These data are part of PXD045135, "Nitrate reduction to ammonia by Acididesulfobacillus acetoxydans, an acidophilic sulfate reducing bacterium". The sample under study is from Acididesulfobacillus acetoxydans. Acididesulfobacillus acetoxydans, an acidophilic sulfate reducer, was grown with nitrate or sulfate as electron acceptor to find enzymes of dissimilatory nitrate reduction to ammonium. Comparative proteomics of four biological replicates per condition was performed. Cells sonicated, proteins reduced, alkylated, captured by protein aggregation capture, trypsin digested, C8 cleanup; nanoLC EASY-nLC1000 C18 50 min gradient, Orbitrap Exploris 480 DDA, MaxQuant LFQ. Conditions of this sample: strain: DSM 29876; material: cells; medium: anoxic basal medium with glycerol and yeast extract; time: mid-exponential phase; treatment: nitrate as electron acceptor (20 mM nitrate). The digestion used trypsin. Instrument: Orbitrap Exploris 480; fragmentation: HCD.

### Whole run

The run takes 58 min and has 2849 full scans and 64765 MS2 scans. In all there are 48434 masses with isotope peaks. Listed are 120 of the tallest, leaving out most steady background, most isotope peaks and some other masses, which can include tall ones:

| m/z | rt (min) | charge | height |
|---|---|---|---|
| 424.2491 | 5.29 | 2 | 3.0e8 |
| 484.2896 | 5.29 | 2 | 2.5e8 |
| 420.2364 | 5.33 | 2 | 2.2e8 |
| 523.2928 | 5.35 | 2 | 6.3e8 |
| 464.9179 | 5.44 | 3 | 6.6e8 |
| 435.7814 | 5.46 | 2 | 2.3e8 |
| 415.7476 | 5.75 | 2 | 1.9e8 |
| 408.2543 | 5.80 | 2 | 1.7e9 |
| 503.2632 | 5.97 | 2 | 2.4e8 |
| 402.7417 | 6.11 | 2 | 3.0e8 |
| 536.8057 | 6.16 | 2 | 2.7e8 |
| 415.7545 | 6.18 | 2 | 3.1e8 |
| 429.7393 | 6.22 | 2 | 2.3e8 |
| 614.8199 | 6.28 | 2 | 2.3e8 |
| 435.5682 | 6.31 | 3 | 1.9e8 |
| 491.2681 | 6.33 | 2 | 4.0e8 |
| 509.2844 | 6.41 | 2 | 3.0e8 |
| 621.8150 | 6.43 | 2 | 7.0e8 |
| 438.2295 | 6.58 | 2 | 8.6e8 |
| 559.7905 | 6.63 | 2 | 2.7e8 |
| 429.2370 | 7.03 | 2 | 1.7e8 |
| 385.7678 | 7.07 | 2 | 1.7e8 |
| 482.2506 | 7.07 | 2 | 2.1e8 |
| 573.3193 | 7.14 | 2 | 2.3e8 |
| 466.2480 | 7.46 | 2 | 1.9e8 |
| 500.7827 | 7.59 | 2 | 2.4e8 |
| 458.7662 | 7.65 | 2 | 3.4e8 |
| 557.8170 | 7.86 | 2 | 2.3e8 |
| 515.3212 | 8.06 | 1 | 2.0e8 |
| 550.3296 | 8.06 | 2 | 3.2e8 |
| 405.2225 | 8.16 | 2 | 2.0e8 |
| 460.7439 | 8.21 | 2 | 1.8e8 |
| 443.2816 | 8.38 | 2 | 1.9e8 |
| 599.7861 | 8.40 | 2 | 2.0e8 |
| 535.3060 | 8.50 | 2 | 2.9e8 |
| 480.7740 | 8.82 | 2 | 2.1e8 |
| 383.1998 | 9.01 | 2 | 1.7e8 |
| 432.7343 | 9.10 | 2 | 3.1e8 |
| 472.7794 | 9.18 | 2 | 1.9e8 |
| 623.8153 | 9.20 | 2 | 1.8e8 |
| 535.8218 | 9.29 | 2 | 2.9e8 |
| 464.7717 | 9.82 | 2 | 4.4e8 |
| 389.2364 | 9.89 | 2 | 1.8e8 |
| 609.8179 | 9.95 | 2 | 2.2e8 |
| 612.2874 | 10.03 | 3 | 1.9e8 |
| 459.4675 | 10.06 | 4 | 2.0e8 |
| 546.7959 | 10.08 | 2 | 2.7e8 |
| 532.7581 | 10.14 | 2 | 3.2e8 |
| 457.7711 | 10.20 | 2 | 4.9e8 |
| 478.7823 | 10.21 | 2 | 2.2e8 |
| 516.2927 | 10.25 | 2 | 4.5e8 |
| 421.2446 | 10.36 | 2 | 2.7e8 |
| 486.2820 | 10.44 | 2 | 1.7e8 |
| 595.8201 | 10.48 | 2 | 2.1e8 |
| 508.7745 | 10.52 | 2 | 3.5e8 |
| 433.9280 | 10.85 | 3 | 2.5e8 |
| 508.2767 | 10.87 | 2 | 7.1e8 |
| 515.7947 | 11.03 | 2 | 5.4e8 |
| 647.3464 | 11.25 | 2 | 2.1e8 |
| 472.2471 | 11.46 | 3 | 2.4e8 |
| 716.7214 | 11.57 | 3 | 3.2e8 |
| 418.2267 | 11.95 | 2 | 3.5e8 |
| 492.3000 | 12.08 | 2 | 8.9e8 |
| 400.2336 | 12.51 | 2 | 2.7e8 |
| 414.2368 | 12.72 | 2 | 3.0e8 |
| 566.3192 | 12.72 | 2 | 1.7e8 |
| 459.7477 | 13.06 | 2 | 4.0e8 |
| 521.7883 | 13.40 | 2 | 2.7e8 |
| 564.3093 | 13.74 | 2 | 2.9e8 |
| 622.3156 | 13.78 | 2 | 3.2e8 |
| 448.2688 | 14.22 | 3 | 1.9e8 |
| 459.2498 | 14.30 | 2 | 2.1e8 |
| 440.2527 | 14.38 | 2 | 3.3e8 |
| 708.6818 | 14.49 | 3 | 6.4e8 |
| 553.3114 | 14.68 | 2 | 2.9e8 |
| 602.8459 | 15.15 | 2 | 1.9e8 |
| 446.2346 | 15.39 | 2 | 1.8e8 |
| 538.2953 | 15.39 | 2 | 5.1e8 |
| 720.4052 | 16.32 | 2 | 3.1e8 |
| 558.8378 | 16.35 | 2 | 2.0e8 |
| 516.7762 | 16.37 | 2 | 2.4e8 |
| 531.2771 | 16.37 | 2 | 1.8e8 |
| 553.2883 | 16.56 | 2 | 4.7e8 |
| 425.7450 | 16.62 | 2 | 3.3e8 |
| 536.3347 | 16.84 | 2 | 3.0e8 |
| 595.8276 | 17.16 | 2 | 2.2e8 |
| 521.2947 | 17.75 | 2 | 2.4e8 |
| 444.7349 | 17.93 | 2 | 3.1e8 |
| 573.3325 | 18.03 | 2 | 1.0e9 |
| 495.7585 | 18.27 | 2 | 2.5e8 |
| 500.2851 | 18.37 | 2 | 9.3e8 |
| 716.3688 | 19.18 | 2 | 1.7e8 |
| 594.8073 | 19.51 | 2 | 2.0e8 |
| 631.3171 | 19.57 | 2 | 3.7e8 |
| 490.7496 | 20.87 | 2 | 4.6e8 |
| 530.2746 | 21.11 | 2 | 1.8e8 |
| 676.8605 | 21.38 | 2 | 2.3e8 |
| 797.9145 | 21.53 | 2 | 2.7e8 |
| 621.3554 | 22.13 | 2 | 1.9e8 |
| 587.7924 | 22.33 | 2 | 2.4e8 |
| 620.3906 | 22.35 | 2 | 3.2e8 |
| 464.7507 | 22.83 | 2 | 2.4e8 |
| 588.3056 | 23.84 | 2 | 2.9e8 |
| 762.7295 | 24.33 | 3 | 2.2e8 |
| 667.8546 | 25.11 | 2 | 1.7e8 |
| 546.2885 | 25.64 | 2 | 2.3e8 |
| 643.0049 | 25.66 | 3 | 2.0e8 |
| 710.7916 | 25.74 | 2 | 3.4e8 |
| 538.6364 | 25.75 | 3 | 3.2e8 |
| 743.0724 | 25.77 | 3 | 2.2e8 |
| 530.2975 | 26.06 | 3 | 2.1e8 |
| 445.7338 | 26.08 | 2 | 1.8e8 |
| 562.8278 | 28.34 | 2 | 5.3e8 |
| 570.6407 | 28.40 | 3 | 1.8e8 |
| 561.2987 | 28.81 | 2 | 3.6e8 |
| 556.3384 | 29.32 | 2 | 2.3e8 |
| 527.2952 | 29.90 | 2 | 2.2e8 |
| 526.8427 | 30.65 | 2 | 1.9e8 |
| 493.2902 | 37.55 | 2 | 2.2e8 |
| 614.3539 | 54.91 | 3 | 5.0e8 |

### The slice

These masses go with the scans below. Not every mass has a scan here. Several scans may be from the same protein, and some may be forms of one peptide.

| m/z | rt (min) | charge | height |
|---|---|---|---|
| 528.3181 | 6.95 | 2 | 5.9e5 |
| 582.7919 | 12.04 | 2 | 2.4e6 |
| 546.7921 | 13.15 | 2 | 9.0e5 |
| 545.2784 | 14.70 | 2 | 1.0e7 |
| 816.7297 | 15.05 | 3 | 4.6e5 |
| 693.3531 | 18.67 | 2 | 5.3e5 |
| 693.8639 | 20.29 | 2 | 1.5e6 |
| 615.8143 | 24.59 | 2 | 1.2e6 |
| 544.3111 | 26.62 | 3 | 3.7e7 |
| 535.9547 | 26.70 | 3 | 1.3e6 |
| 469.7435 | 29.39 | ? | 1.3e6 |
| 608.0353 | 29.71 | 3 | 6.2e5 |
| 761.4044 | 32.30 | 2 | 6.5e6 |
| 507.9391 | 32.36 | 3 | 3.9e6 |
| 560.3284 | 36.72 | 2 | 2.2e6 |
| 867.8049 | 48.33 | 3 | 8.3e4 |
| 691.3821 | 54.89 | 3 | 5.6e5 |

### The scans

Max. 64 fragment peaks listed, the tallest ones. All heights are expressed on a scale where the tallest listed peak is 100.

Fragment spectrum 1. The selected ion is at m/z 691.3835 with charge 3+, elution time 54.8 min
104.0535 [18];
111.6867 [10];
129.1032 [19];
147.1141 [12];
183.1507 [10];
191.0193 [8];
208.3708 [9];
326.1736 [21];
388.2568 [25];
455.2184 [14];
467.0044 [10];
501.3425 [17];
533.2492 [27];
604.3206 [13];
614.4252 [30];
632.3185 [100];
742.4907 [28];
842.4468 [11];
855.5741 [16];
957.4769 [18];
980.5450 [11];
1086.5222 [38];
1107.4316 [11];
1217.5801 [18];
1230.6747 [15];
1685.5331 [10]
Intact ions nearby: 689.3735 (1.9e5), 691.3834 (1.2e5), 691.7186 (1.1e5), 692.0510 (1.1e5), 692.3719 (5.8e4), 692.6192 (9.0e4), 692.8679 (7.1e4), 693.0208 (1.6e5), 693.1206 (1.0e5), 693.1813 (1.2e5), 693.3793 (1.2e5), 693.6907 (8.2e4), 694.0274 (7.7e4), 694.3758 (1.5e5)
Annotated peaks:
immonium M	104.05
y1-H2O	129.10
y1	147.11
int PID	326.17
y4	388.26
int PIDE	455.22
y5	501.34
b4	533.25
a5	604.32
y6	614.43
b5	632.32
y7	742.49
b7	842.45
y8	855.57
b8	957.48
b9	1086.52
b10	1217.58
y11	1230.67
ID: RNDFVPIDEMIQLLGLAK
Confidence: confident, 99%
Source protein: GTP 3',8-cyclase (moaA, A0A8S0X4F2)

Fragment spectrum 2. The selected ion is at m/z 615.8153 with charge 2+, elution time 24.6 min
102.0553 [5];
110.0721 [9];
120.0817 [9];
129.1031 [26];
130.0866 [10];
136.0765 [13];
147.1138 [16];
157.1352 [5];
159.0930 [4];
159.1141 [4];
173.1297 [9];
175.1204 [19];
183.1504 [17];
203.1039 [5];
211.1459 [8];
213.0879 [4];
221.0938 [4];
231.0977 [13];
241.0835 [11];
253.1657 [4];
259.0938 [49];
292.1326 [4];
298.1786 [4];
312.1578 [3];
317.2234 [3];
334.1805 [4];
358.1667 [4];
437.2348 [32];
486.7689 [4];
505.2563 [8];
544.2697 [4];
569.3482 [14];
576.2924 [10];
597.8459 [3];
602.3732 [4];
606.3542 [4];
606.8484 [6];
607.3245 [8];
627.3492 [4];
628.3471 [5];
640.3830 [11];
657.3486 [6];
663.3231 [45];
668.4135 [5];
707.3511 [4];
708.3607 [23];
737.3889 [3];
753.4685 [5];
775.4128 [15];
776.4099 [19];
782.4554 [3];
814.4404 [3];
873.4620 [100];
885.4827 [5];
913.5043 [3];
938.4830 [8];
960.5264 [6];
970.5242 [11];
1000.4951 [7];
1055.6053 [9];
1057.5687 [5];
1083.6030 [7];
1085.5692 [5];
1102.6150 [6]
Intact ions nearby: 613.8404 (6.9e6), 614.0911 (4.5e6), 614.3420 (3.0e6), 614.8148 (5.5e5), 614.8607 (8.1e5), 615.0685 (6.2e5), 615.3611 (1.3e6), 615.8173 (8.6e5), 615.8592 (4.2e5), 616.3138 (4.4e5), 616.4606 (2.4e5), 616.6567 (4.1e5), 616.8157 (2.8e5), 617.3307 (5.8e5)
Annotated peaks:
a1	102.06
immonium W	159.09
y1	175.12
int PL-CO	183.15
int PL	211.15
a2	231.10
b2-H2O	241.08
b2	259.09
int PLS	298.18
b3	358.17
y8(2+)	437.23
y9(2+)	486.77
y4	505.26
y5	576.29
y6	663.32
b7-H2O	708.36
y7	776.41
y8	873.46
ID: EEVPLSASWGR
Confidence: confident, 99%
Source protein: Molybdopterin molybdenumtransferase (DEACI_1416, A0A8S0W2W8)
Probable second peptide in the scan: AIRDIVNMGLK (2+), giving y1 147.11, b5 569.35, b6 668.41, b7 782.46, b9 970.52, b10 1083.60

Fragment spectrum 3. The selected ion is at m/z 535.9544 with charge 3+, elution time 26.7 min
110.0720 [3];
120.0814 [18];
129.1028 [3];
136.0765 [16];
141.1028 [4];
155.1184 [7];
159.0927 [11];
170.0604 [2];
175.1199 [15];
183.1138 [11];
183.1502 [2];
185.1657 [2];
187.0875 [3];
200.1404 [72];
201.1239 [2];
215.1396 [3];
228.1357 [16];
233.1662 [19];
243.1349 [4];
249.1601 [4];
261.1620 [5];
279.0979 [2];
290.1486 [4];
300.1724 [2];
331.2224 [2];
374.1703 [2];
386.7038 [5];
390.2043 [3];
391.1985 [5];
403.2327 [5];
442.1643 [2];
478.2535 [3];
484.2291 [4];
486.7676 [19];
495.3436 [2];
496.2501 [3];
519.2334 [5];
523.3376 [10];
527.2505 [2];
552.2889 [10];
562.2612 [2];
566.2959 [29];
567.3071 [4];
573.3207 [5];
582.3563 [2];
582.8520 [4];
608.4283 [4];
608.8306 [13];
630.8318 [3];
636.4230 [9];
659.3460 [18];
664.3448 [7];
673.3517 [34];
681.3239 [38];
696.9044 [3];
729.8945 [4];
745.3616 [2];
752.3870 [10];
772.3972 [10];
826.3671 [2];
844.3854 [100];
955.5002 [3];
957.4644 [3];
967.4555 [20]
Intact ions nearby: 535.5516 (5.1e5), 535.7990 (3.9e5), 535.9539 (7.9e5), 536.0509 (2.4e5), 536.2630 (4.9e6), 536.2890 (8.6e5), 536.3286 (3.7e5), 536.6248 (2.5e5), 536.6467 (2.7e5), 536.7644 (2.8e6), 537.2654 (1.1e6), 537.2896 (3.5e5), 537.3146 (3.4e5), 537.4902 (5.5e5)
Annotated peaks:
immonium F	120.08
y1	175.12
a2	233.17
b2	261.16
y2	331.22
b3	390.20
y9-NH3(2+)	478.25
y9(2+)	486.77
y10(2+)	552.29
y11(2+)	608.83
y12-H2O(2+)	664.34
y12(2+)	673.35
y13(2+)	729.89
y7-NH3	745.36
y9-NH3	955.50
ID: FIELMPIGTGSERR
Confidence: confident, 99%
Source protein: GTP 3',8-cyclase (moaA, A0A8S0X4F2)
Probable second peptide in the scan: NLYDYIDR (2+), giving b2 228.14, y2 290.15, b3 391.20, y3 403.23, y4 566.30, y5 681.32, y6 844.39

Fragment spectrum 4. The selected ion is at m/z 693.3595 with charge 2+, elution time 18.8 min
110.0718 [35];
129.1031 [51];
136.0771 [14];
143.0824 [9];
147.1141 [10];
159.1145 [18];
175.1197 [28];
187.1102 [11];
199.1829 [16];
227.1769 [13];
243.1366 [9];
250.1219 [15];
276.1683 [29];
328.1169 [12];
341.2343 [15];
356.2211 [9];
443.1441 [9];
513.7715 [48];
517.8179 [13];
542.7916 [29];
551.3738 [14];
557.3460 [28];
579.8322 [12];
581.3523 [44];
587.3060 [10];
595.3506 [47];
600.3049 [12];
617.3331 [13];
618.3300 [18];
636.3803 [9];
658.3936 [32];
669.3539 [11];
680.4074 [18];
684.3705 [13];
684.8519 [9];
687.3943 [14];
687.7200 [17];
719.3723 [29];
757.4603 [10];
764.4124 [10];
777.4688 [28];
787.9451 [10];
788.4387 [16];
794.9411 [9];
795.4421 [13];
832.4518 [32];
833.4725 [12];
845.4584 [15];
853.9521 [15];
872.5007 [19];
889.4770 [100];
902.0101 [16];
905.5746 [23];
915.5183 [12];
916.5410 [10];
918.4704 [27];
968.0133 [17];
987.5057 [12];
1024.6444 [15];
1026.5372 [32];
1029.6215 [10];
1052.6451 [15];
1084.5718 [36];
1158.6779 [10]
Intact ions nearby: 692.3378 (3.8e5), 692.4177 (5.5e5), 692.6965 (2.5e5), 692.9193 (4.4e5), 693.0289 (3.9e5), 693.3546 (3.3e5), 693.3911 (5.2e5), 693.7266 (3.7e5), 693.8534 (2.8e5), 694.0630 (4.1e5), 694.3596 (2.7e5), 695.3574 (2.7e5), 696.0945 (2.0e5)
Annotated peaks: no ion series assigned
ID: unknown

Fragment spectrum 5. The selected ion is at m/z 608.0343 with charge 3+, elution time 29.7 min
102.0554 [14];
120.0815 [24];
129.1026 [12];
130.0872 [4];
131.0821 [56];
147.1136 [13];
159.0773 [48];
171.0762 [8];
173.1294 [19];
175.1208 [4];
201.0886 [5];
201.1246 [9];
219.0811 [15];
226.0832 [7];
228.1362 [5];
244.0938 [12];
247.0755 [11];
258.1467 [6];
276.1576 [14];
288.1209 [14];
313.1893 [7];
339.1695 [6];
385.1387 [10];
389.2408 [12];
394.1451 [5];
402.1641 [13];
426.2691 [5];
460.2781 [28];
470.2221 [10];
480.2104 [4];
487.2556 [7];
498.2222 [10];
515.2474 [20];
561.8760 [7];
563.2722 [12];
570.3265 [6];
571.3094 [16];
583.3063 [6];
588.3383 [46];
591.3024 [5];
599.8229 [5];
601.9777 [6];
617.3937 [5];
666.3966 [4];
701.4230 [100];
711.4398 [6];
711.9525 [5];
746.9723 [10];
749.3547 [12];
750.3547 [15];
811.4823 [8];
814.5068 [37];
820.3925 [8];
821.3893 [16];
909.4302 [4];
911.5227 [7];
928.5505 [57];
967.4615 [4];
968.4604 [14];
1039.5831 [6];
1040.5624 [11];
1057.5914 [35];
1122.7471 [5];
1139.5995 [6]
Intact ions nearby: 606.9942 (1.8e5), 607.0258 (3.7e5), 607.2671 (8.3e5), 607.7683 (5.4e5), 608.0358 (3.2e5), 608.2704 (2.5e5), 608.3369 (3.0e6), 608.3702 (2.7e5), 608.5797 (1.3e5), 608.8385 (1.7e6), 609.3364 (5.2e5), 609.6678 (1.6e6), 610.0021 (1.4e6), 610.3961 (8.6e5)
Annotated peaks:
immonium E	102.06
a2	173.13
y1	175.12
b2	201.12
y10(2+)	561.88
b6	571.31
y11-H2O(2+)	617.39
y13(2+)	711.44
y14(2+)	746.97
y15(2+)	811.48
y10	1122.75
ID: SLEAGLEPVKLNVVVVR
Confidence: fairly confident, 90%
Source protein: GTP 3',8-cyclase (moaA, A0A8S0X4F2)
Probable second peptide in the scan: SAENLLQAIEK (2+), giving y1 147.11, b2 159.08, y2 276.16, b3 288.12, y3 389.24, b4 402.16, y4 460.28, b5 515.25, y5 588.34, y6 701.42, y7 814.51, y8 928.55, y9 1057.59

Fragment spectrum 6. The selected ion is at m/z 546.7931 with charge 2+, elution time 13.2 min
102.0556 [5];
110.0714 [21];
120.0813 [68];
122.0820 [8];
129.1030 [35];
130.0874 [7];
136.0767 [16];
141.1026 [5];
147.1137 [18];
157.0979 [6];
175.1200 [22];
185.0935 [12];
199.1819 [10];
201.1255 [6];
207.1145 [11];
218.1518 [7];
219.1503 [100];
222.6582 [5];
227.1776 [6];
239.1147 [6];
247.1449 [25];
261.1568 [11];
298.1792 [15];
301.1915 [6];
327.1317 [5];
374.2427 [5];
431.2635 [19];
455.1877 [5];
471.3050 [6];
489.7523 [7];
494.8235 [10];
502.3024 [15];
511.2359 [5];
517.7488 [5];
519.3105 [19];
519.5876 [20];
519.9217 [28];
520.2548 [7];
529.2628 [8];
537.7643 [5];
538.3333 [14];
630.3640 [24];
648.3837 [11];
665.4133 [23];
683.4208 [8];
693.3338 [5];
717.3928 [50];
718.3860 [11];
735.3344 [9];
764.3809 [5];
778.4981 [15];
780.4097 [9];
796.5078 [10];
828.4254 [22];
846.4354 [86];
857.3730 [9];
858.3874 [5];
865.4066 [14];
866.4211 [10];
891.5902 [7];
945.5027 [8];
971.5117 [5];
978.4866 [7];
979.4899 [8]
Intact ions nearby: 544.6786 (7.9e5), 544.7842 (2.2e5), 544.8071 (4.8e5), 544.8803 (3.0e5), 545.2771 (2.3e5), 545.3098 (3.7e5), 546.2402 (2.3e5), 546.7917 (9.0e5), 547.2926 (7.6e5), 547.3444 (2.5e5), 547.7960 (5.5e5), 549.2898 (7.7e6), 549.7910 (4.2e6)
Annotated peaks:
immonium E	102.06
immonium F	120.08
y1-H2O	129.10
y1-NH3	130.09
y1	147.11
a2	219.15
b2	247.14
y3	261.16
y4	374.24
y5	431.26
y6	502.30
y8	630.36
y9	717.39
y10-H2O	828.43
y10	846.44
y11	945.50
ID: FVESGAAGLGGK
Confidence: confident, 99%
Source protein: propanoyl-CoA C-acyltransferase (DEACI_1320, A0A8S0XVX5)

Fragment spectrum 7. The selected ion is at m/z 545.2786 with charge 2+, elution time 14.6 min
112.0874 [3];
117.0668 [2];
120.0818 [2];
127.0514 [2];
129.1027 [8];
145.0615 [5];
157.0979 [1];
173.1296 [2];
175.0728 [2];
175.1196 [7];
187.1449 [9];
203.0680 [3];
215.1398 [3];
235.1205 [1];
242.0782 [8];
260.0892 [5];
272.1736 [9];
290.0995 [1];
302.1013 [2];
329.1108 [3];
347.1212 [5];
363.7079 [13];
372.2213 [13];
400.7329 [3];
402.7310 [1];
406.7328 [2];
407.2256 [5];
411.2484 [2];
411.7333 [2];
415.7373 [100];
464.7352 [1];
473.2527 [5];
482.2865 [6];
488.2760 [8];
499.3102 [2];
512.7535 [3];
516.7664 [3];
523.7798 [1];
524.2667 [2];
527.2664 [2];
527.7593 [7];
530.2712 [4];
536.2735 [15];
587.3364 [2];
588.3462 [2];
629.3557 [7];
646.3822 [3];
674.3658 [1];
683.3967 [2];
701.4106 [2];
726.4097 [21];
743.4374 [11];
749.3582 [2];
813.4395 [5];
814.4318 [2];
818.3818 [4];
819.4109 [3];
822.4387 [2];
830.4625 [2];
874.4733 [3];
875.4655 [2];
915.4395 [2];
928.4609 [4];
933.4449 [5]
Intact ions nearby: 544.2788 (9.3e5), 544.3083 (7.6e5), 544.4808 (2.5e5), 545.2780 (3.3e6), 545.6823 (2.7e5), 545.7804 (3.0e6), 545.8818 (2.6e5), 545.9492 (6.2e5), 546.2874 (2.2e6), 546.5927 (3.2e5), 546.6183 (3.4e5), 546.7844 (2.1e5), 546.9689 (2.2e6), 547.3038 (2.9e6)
Annotated peaks:
immonium R-NH3	112.09
y1	175.12
y2	272.17
y4-NH3	482.29
y4	499.31
y9(2+)	516.77
p-H2O(2+)	536.27
b8	818.38
b9	915.44
ID: GEVTM[Oxidation]GRAPR
Confidence: doubtful, 30%
Alternatives: something unlisted, leaning, 70%
Source protein: Molybdopterin molybdenumtransferase (DEACI_1416, A0A8S0W2W8), if the peptide is right

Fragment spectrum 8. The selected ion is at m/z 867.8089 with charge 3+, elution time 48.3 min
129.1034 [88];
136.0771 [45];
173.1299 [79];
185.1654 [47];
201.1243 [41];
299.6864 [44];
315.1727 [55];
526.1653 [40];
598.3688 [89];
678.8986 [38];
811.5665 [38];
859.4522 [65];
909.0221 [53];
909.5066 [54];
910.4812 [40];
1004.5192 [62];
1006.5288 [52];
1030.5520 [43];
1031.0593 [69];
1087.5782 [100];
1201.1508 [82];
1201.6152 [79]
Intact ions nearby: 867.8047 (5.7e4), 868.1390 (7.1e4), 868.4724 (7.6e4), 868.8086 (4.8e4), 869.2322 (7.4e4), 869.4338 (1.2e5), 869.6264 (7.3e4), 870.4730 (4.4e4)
Annotated peaks:
immonium Y	136.08
a2	173.13
b2	201.12
y5(2+)	299.69
y5	598.37
y8	1004.52
y18(2+)	1087.58
y20(2+)	1201.15
ID: SLNLDELPRFLDLAENYPLNVR
Confidence: tentative, 60%
Alternatives: something unlisted, tentative, 40%
Source protein: GTP 3',8-cyclase (moaA, A0A8S0X4F2), if the peptide is right

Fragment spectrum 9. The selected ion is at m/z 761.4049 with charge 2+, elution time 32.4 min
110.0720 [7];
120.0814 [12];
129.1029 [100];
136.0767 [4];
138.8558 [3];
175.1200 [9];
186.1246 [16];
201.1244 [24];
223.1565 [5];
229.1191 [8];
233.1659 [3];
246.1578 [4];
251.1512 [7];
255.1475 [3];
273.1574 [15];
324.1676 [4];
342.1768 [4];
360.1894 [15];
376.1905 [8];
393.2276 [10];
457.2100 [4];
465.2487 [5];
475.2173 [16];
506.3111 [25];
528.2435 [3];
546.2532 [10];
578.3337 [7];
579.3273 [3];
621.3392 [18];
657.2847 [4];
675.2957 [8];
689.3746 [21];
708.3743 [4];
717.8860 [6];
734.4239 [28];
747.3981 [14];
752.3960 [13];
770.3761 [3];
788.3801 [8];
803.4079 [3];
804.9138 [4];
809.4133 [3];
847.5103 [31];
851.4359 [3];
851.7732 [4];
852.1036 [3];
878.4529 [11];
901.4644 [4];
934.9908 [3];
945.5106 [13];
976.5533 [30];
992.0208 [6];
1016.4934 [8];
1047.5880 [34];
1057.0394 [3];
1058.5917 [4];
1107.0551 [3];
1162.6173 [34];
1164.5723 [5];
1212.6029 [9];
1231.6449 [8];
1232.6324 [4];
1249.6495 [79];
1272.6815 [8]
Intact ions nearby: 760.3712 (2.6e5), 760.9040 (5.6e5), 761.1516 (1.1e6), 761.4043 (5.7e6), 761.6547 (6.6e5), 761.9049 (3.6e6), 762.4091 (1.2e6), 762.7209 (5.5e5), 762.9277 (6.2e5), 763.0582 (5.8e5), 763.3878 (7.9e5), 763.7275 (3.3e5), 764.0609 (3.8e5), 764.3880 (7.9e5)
Annotated peaks:
immonium F	120.08
y1	175.12
int GK	186.12
int LD-CO	201.12
int LD	229.12
y2	246.16
b3-H2O	255.15
b3	273.16
b4-H2O	342.18
b4	360.19
int DIF	376.19
y3	393.23
b5-H2O	457.21
b5	475.22
y4	506.31
b6-H2O	528.24
b6	546.25
y5	621.34
b7-H2O	657.28
b7	675.30
y12(2+)	689.37
y13(2+)	717.89
y6	734.42
p-H2O(2+)	752.40
b8-H2O	770.38
b8	788.38
y7	847.51
b9	901.46
y8	976.55
b10	1016.49
y9	1047.59
y10	1162.62
y11-H2O	1231.64
y11-NH3	1232.63
y11	1249.65
ID: SGKSDAELLDIFAR
Confidence: confident, 99%
Source protein: GTP 3',8-cyclase (moaA, A0A8S0X4F2)
Probable second peptide in the scan: HLDVLPGDVSVMLK (2+), giving b2 251.15, b4 465.25, b5 578.33, y9 945.51, y10 1058.59

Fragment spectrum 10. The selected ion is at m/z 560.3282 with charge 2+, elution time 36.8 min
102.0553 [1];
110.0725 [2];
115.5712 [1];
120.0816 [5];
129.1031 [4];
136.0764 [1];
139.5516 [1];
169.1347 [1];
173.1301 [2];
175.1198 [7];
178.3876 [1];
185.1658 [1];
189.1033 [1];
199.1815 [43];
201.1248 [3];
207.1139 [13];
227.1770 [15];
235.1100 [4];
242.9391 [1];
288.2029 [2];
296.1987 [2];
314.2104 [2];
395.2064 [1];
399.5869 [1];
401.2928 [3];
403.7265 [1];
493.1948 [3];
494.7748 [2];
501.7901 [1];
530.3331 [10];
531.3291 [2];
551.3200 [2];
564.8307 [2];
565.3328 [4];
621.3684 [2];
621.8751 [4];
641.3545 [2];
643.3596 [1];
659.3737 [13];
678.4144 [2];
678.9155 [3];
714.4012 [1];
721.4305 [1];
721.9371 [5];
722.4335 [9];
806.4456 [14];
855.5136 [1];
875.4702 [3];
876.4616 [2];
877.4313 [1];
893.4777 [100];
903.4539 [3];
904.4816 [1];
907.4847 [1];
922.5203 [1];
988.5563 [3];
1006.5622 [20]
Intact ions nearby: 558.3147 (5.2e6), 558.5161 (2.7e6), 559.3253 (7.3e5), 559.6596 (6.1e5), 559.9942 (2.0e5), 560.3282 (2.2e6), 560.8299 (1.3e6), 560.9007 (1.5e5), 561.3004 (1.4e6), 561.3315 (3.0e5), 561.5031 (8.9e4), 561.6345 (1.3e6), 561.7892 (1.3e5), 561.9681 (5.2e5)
Annotated peaks:
immonium E	102.06
immonium F	120.08
int LS-CO	173.13
y1	175.12
a2	199.18
int LS	201.12
int SF-CO	207.11
b2	227.18
int SF	235.11
y2	288.20
b3-H2O	296.20
b3	314.21
y3	401.29
y6(2+)	403.73
int SFEE	493.19
y8-H2O(2+)	494.77
y4	530.33
p-H2O(2+)	551.32
y5	659.37
y6	806.45
y7-H2O	875.47
y7	893.48
y8-H2O	988.56
y8	1006.56
ID: ILSFEEILR
Confidence: confident, 99%
Source protein: GTP 3',8-cyclase (moaA, A0A8S0X4F2)

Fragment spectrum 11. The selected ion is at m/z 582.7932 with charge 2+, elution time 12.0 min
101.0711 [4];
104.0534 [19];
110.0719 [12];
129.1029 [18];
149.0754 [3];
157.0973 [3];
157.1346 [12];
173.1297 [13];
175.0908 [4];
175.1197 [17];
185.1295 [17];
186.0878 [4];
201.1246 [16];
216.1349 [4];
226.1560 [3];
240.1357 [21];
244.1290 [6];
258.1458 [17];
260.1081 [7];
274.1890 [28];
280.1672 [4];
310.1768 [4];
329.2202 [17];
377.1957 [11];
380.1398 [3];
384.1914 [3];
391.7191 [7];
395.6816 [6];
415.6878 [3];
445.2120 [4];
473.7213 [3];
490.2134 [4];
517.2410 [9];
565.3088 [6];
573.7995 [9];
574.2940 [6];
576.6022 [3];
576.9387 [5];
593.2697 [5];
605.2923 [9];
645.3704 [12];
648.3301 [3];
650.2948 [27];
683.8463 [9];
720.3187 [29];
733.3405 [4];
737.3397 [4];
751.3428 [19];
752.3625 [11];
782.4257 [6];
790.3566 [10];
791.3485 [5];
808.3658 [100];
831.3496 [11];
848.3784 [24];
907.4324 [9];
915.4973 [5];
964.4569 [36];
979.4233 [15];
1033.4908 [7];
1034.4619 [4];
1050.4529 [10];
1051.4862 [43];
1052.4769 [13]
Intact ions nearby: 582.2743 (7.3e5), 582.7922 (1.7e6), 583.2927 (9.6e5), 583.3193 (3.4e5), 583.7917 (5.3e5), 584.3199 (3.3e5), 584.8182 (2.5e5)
Annotated peaks:
immonium M	104.05
int GV-CO	129.10
int GV	157.10
a2	173.13
y1	175.12
b2	201.12
b3-H2O	240.14
int SGV	244.13
b3	258.15
y3	377.20
y8-H2O(2+)	395.68
y9-H2O(2+)	445.21
y10-H2O(2+)	473.72
y11-H2O(2+)	517.24
y5	593.27
y6	650.29
y7	751.34
y8-H2O	790.36
y8	808.37
y9	907.43
y10	964.46
y11-NH3	1034.46
y11	1051.49
ID: ISGVGTGTDAMR
Confidence: confident, 99%
Source protein: propanoyl-CoA C-acyltransferase (DEACI_1320, A0A8S0XVX5)

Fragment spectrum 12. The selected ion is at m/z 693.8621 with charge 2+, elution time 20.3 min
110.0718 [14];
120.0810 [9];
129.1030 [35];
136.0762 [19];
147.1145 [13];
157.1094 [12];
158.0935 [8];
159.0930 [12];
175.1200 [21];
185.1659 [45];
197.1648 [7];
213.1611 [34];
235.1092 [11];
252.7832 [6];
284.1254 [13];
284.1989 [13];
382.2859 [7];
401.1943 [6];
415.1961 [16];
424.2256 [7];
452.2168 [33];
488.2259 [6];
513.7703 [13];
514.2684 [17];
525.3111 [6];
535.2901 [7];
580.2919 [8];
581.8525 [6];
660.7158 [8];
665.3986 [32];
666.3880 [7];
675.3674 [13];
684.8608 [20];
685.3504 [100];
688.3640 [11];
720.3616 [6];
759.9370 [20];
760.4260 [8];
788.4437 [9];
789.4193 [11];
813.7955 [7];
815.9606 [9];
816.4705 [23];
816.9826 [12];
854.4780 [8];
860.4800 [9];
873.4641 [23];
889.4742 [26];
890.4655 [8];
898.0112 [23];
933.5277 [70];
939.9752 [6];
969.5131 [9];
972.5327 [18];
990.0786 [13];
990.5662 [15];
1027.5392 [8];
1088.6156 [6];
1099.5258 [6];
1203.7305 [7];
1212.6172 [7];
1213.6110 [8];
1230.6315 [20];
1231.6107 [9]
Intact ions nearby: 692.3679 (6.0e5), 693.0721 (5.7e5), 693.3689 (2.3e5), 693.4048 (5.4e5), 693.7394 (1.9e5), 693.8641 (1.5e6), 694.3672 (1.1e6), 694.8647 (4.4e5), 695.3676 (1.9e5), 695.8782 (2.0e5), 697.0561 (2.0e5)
Compared with scan 2, the neutral mass is about 156.09 Da heavier. The peaks in common include that scan's y1 and y8. Moved by the same mass: scan 2's b2 to 415.20 (b3 here), b3 to 514.27 (b4 here).
Annotated peaks:
y1-H2O	157.11
y1-NH3	158.09
immonium W	159.09
y1	175.12
y3-NH3	401.19
b3	415.20
y4-NH3	488.23
b4	514.27
p-H2O(2+)	684.86
p-NH3(2+)	685.35
y8	873.46
b9	969.51
y9	972.53
b11	1212.62
y11-NH3	1213.61
y11	1230.63
ID: REEVPLSASWGR
Confidence: fairly confident, 90%
Source protein: Molybdopterin molybdenumtransferase (DEACI_1416, A0A8S0W2W8)

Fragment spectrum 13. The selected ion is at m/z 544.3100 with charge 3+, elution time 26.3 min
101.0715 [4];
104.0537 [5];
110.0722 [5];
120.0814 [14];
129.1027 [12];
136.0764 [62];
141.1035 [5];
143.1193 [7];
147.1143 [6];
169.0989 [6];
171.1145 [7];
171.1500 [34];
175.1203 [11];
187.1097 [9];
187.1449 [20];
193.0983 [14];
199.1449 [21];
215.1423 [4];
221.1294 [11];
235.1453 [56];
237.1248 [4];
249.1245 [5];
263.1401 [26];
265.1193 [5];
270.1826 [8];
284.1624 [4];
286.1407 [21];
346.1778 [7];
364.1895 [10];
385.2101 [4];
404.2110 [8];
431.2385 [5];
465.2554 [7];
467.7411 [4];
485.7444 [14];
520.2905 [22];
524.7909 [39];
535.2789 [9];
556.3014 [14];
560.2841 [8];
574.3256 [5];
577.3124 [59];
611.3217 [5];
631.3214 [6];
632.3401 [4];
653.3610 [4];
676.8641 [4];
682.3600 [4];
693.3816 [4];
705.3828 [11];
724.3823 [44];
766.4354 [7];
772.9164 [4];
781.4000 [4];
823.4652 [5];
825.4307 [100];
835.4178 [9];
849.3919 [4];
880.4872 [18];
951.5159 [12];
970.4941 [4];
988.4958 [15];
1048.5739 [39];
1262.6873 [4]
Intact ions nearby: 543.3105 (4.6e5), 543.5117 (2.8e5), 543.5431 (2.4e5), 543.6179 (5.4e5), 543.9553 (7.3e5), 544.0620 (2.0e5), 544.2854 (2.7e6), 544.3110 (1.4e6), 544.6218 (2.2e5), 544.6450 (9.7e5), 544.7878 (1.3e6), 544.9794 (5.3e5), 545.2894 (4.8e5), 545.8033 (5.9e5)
Annotated peaks:
immonium H	110.07
immonium F	120.08
a2	171.15
y1	175.12
b2	199.14
b3	270.18
int AVD	286.14
int VAVD	385.21
y10(2+)	524.79
y4	556.30
y11(2+)	574.33
y6	766.44
y7	823.47
y8	880.49
y9	951.52
y10	1048.57
ID: VVAVDVPAGGPLPHFR
Confidence: confident, 99%
Source protein: Molybdopterin molybdenumtransferase (DEACI_1416, A0A8S0W2W8)
Probable second peptide in the scan: VYTFGPTFR (2+), giving b2 263.14, b3 364.19, y4 520.29, y5 577.31, y6 724.38, y7 825.43, y8 988.50

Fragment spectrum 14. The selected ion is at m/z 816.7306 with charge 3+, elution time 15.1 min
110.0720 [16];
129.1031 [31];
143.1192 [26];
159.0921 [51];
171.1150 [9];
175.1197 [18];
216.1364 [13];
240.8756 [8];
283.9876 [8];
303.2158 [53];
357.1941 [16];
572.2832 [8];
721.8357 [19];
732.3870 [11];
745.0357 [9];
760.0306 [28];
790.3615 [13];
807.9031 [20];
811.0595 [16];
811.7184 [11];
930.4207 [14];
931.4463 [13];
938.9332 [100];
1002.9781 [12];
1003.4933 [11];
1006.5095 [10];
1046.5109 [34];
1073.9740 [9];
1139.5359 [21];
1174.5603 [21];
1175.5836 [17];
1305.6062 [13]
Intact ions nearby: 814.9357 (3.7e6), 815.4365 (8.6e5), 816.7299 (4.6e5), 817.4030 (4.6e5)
Annotated peaks:
immonium H	110.07
a2	143.12
immonium W	159.09
b2	171.12
y1	175.12
int SK	216.14
y2	303.22
b3	357.19
b10(2+)	572.28
y11(2+)	721.84
y5	732.39
y18(3+)	760.03
y12(2+)	790.36
p-NH3(3+)	811.06
y15-NH3(2+)	930.42
y15(2+)	938.93
y16(2+)	1002.98
b9	1006.51
y17(2+)	1046.51
y18(2+)	1139.54
y9	1174.56
y10	1305.61
ID: AVWSKPAEHHMNEQAWQDKR
Confidence: confident, 99%
Source protein: GTP 3',8-cyclase (moaA, A0A8S0X4F2)

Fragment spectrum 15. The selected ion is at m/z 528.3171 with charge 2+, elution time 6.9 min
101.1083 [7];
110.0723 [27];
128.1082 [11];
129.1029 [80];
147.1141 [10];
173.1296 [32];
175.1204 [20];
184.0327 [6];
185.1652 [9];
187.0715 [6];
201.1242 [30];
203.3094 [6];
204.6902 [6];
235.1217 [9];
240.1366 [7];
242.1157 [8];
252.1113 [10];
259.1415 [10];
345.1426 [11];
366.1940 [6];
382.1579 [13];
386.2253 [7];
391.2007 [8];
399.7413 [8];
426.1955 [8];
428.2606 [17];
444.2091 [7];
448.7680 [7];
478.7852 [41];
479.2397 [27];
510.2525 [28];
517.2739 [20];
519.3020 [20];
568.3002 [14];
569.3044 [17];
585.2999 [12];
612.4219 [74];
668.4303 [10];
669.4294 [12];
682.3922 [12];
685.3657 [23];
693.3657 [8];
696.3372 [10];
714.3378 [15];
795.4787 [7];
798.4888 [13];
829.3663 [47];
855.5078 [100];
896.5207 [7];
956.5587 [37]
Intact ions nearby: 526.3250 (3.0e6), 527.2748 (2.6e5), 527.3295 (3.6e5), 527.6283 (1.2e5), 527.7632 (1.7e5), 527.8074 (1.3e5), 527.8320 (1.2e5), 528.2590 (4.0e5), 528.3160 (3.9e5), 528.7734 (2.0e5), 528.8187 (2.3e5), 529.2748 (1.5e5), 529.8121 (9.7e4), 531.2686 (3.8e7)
Annotated peaks:
immonium K	101.11
y1-H2O	129.10
y1	147.11
a2	173.13
int GE	187.07
b2	201.12
b3-H2O	240.14
int TGGE	345.14
y7(2+)	399.74
b5-H2O	426.20
y8(2+)	428.26
b5	444.21
y9(2+)	478.79
p-H2O(2+)	519.30
y5	612.42
y7	798.49
y8	855.51
y9	956.56
ID: VTGGEPLVRK
Confidence: confident, 99%
Source protein: GTP 3',8-cyclase (moaA, A0A8S0X4F2)

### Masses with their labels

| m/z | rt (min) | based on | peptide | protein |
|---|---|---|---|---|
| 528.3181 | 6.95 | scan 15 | VTGGEPLVRK | moaA |
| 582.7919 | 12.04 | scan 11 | ISGVGTGTDAMR | propanoyl-CoA C-acyltransferase (A0A8S0XVX5) |
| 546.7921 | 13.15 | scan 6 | FVESGAAGLGGK | propanoyl-CoA C-acyltransferase (A0A8S0XVX5) |
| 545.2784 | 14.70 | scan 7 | GEVTM[Oxidation]GRAPR (only a guess) | Molybdopterin molybdenumtransferase (A0A8S0W2W8), if the peptide is right |
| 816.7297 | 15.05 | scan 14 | AVWSKPAEHHMNEQAWQDKR | moaA |
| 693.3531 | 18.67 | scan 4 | not assigned | - |
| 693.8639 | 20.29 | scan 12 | REEVPLSASWGR | Molybdopterin molybdenumtransferase (A0A8S0W2W8) |
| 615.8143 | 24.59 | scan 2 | EEVPLSASWGR | Molybdopterin molybdenumtransferase (A0A8S0W2W8) |
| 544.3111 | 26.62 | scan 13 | VVAVDVPAGGPLPHFR | Molybdopterin molybdenumtransferase (A0A8S0W2W8) |
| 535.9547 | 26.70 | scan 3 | FIELMPIGTGSERR | moaA |
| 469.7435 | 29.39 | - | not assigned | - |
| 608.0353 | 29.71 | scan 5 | SLEAGLEPVKLNVVVVR | moaA |
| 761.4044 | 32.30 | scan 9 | SGKSDAELLDIFAR | moaA |
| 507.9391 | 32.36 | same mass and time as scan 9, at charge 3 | SGKSDAELLDIFAR | moaA |
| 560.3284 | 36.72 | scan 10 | ILSFEEILR | moaA |
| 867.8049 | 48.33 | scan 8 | SLNLDELPRFLDLAENYPLNVR (uncertain) | moaA, if the peptide is right |
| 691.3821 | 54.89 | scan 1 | RNDFVPIDEMIQLLGLAK | moaA |

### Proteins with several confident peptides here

- Scans 1, 3, 5, 9, 10, 14 and 15: 7 peptides of GTP 3',8-cyclase (moaA, A0A8S0X4F2). These scans cover residues 41-49, 64-73, 146-162, 185-215 and 283-316 of its 323 residues. Scan 8 may belong here too.
- Scans 2, 12 and 13: 3 peptides of Molybdopterin molybdenumtransferase (DEACI_1416, A0A8S0W2W8). These scans cover residues 31-58 of its 414 residues. Scan 7 may belong here too.
- Scans 6 and 11: 2 peptides of propanoyl-CoA C-acyltransferase (DEACI_1320, A0A8S0XVX5). These scans cover residues 237-248 and 333-344 of its 418 residues.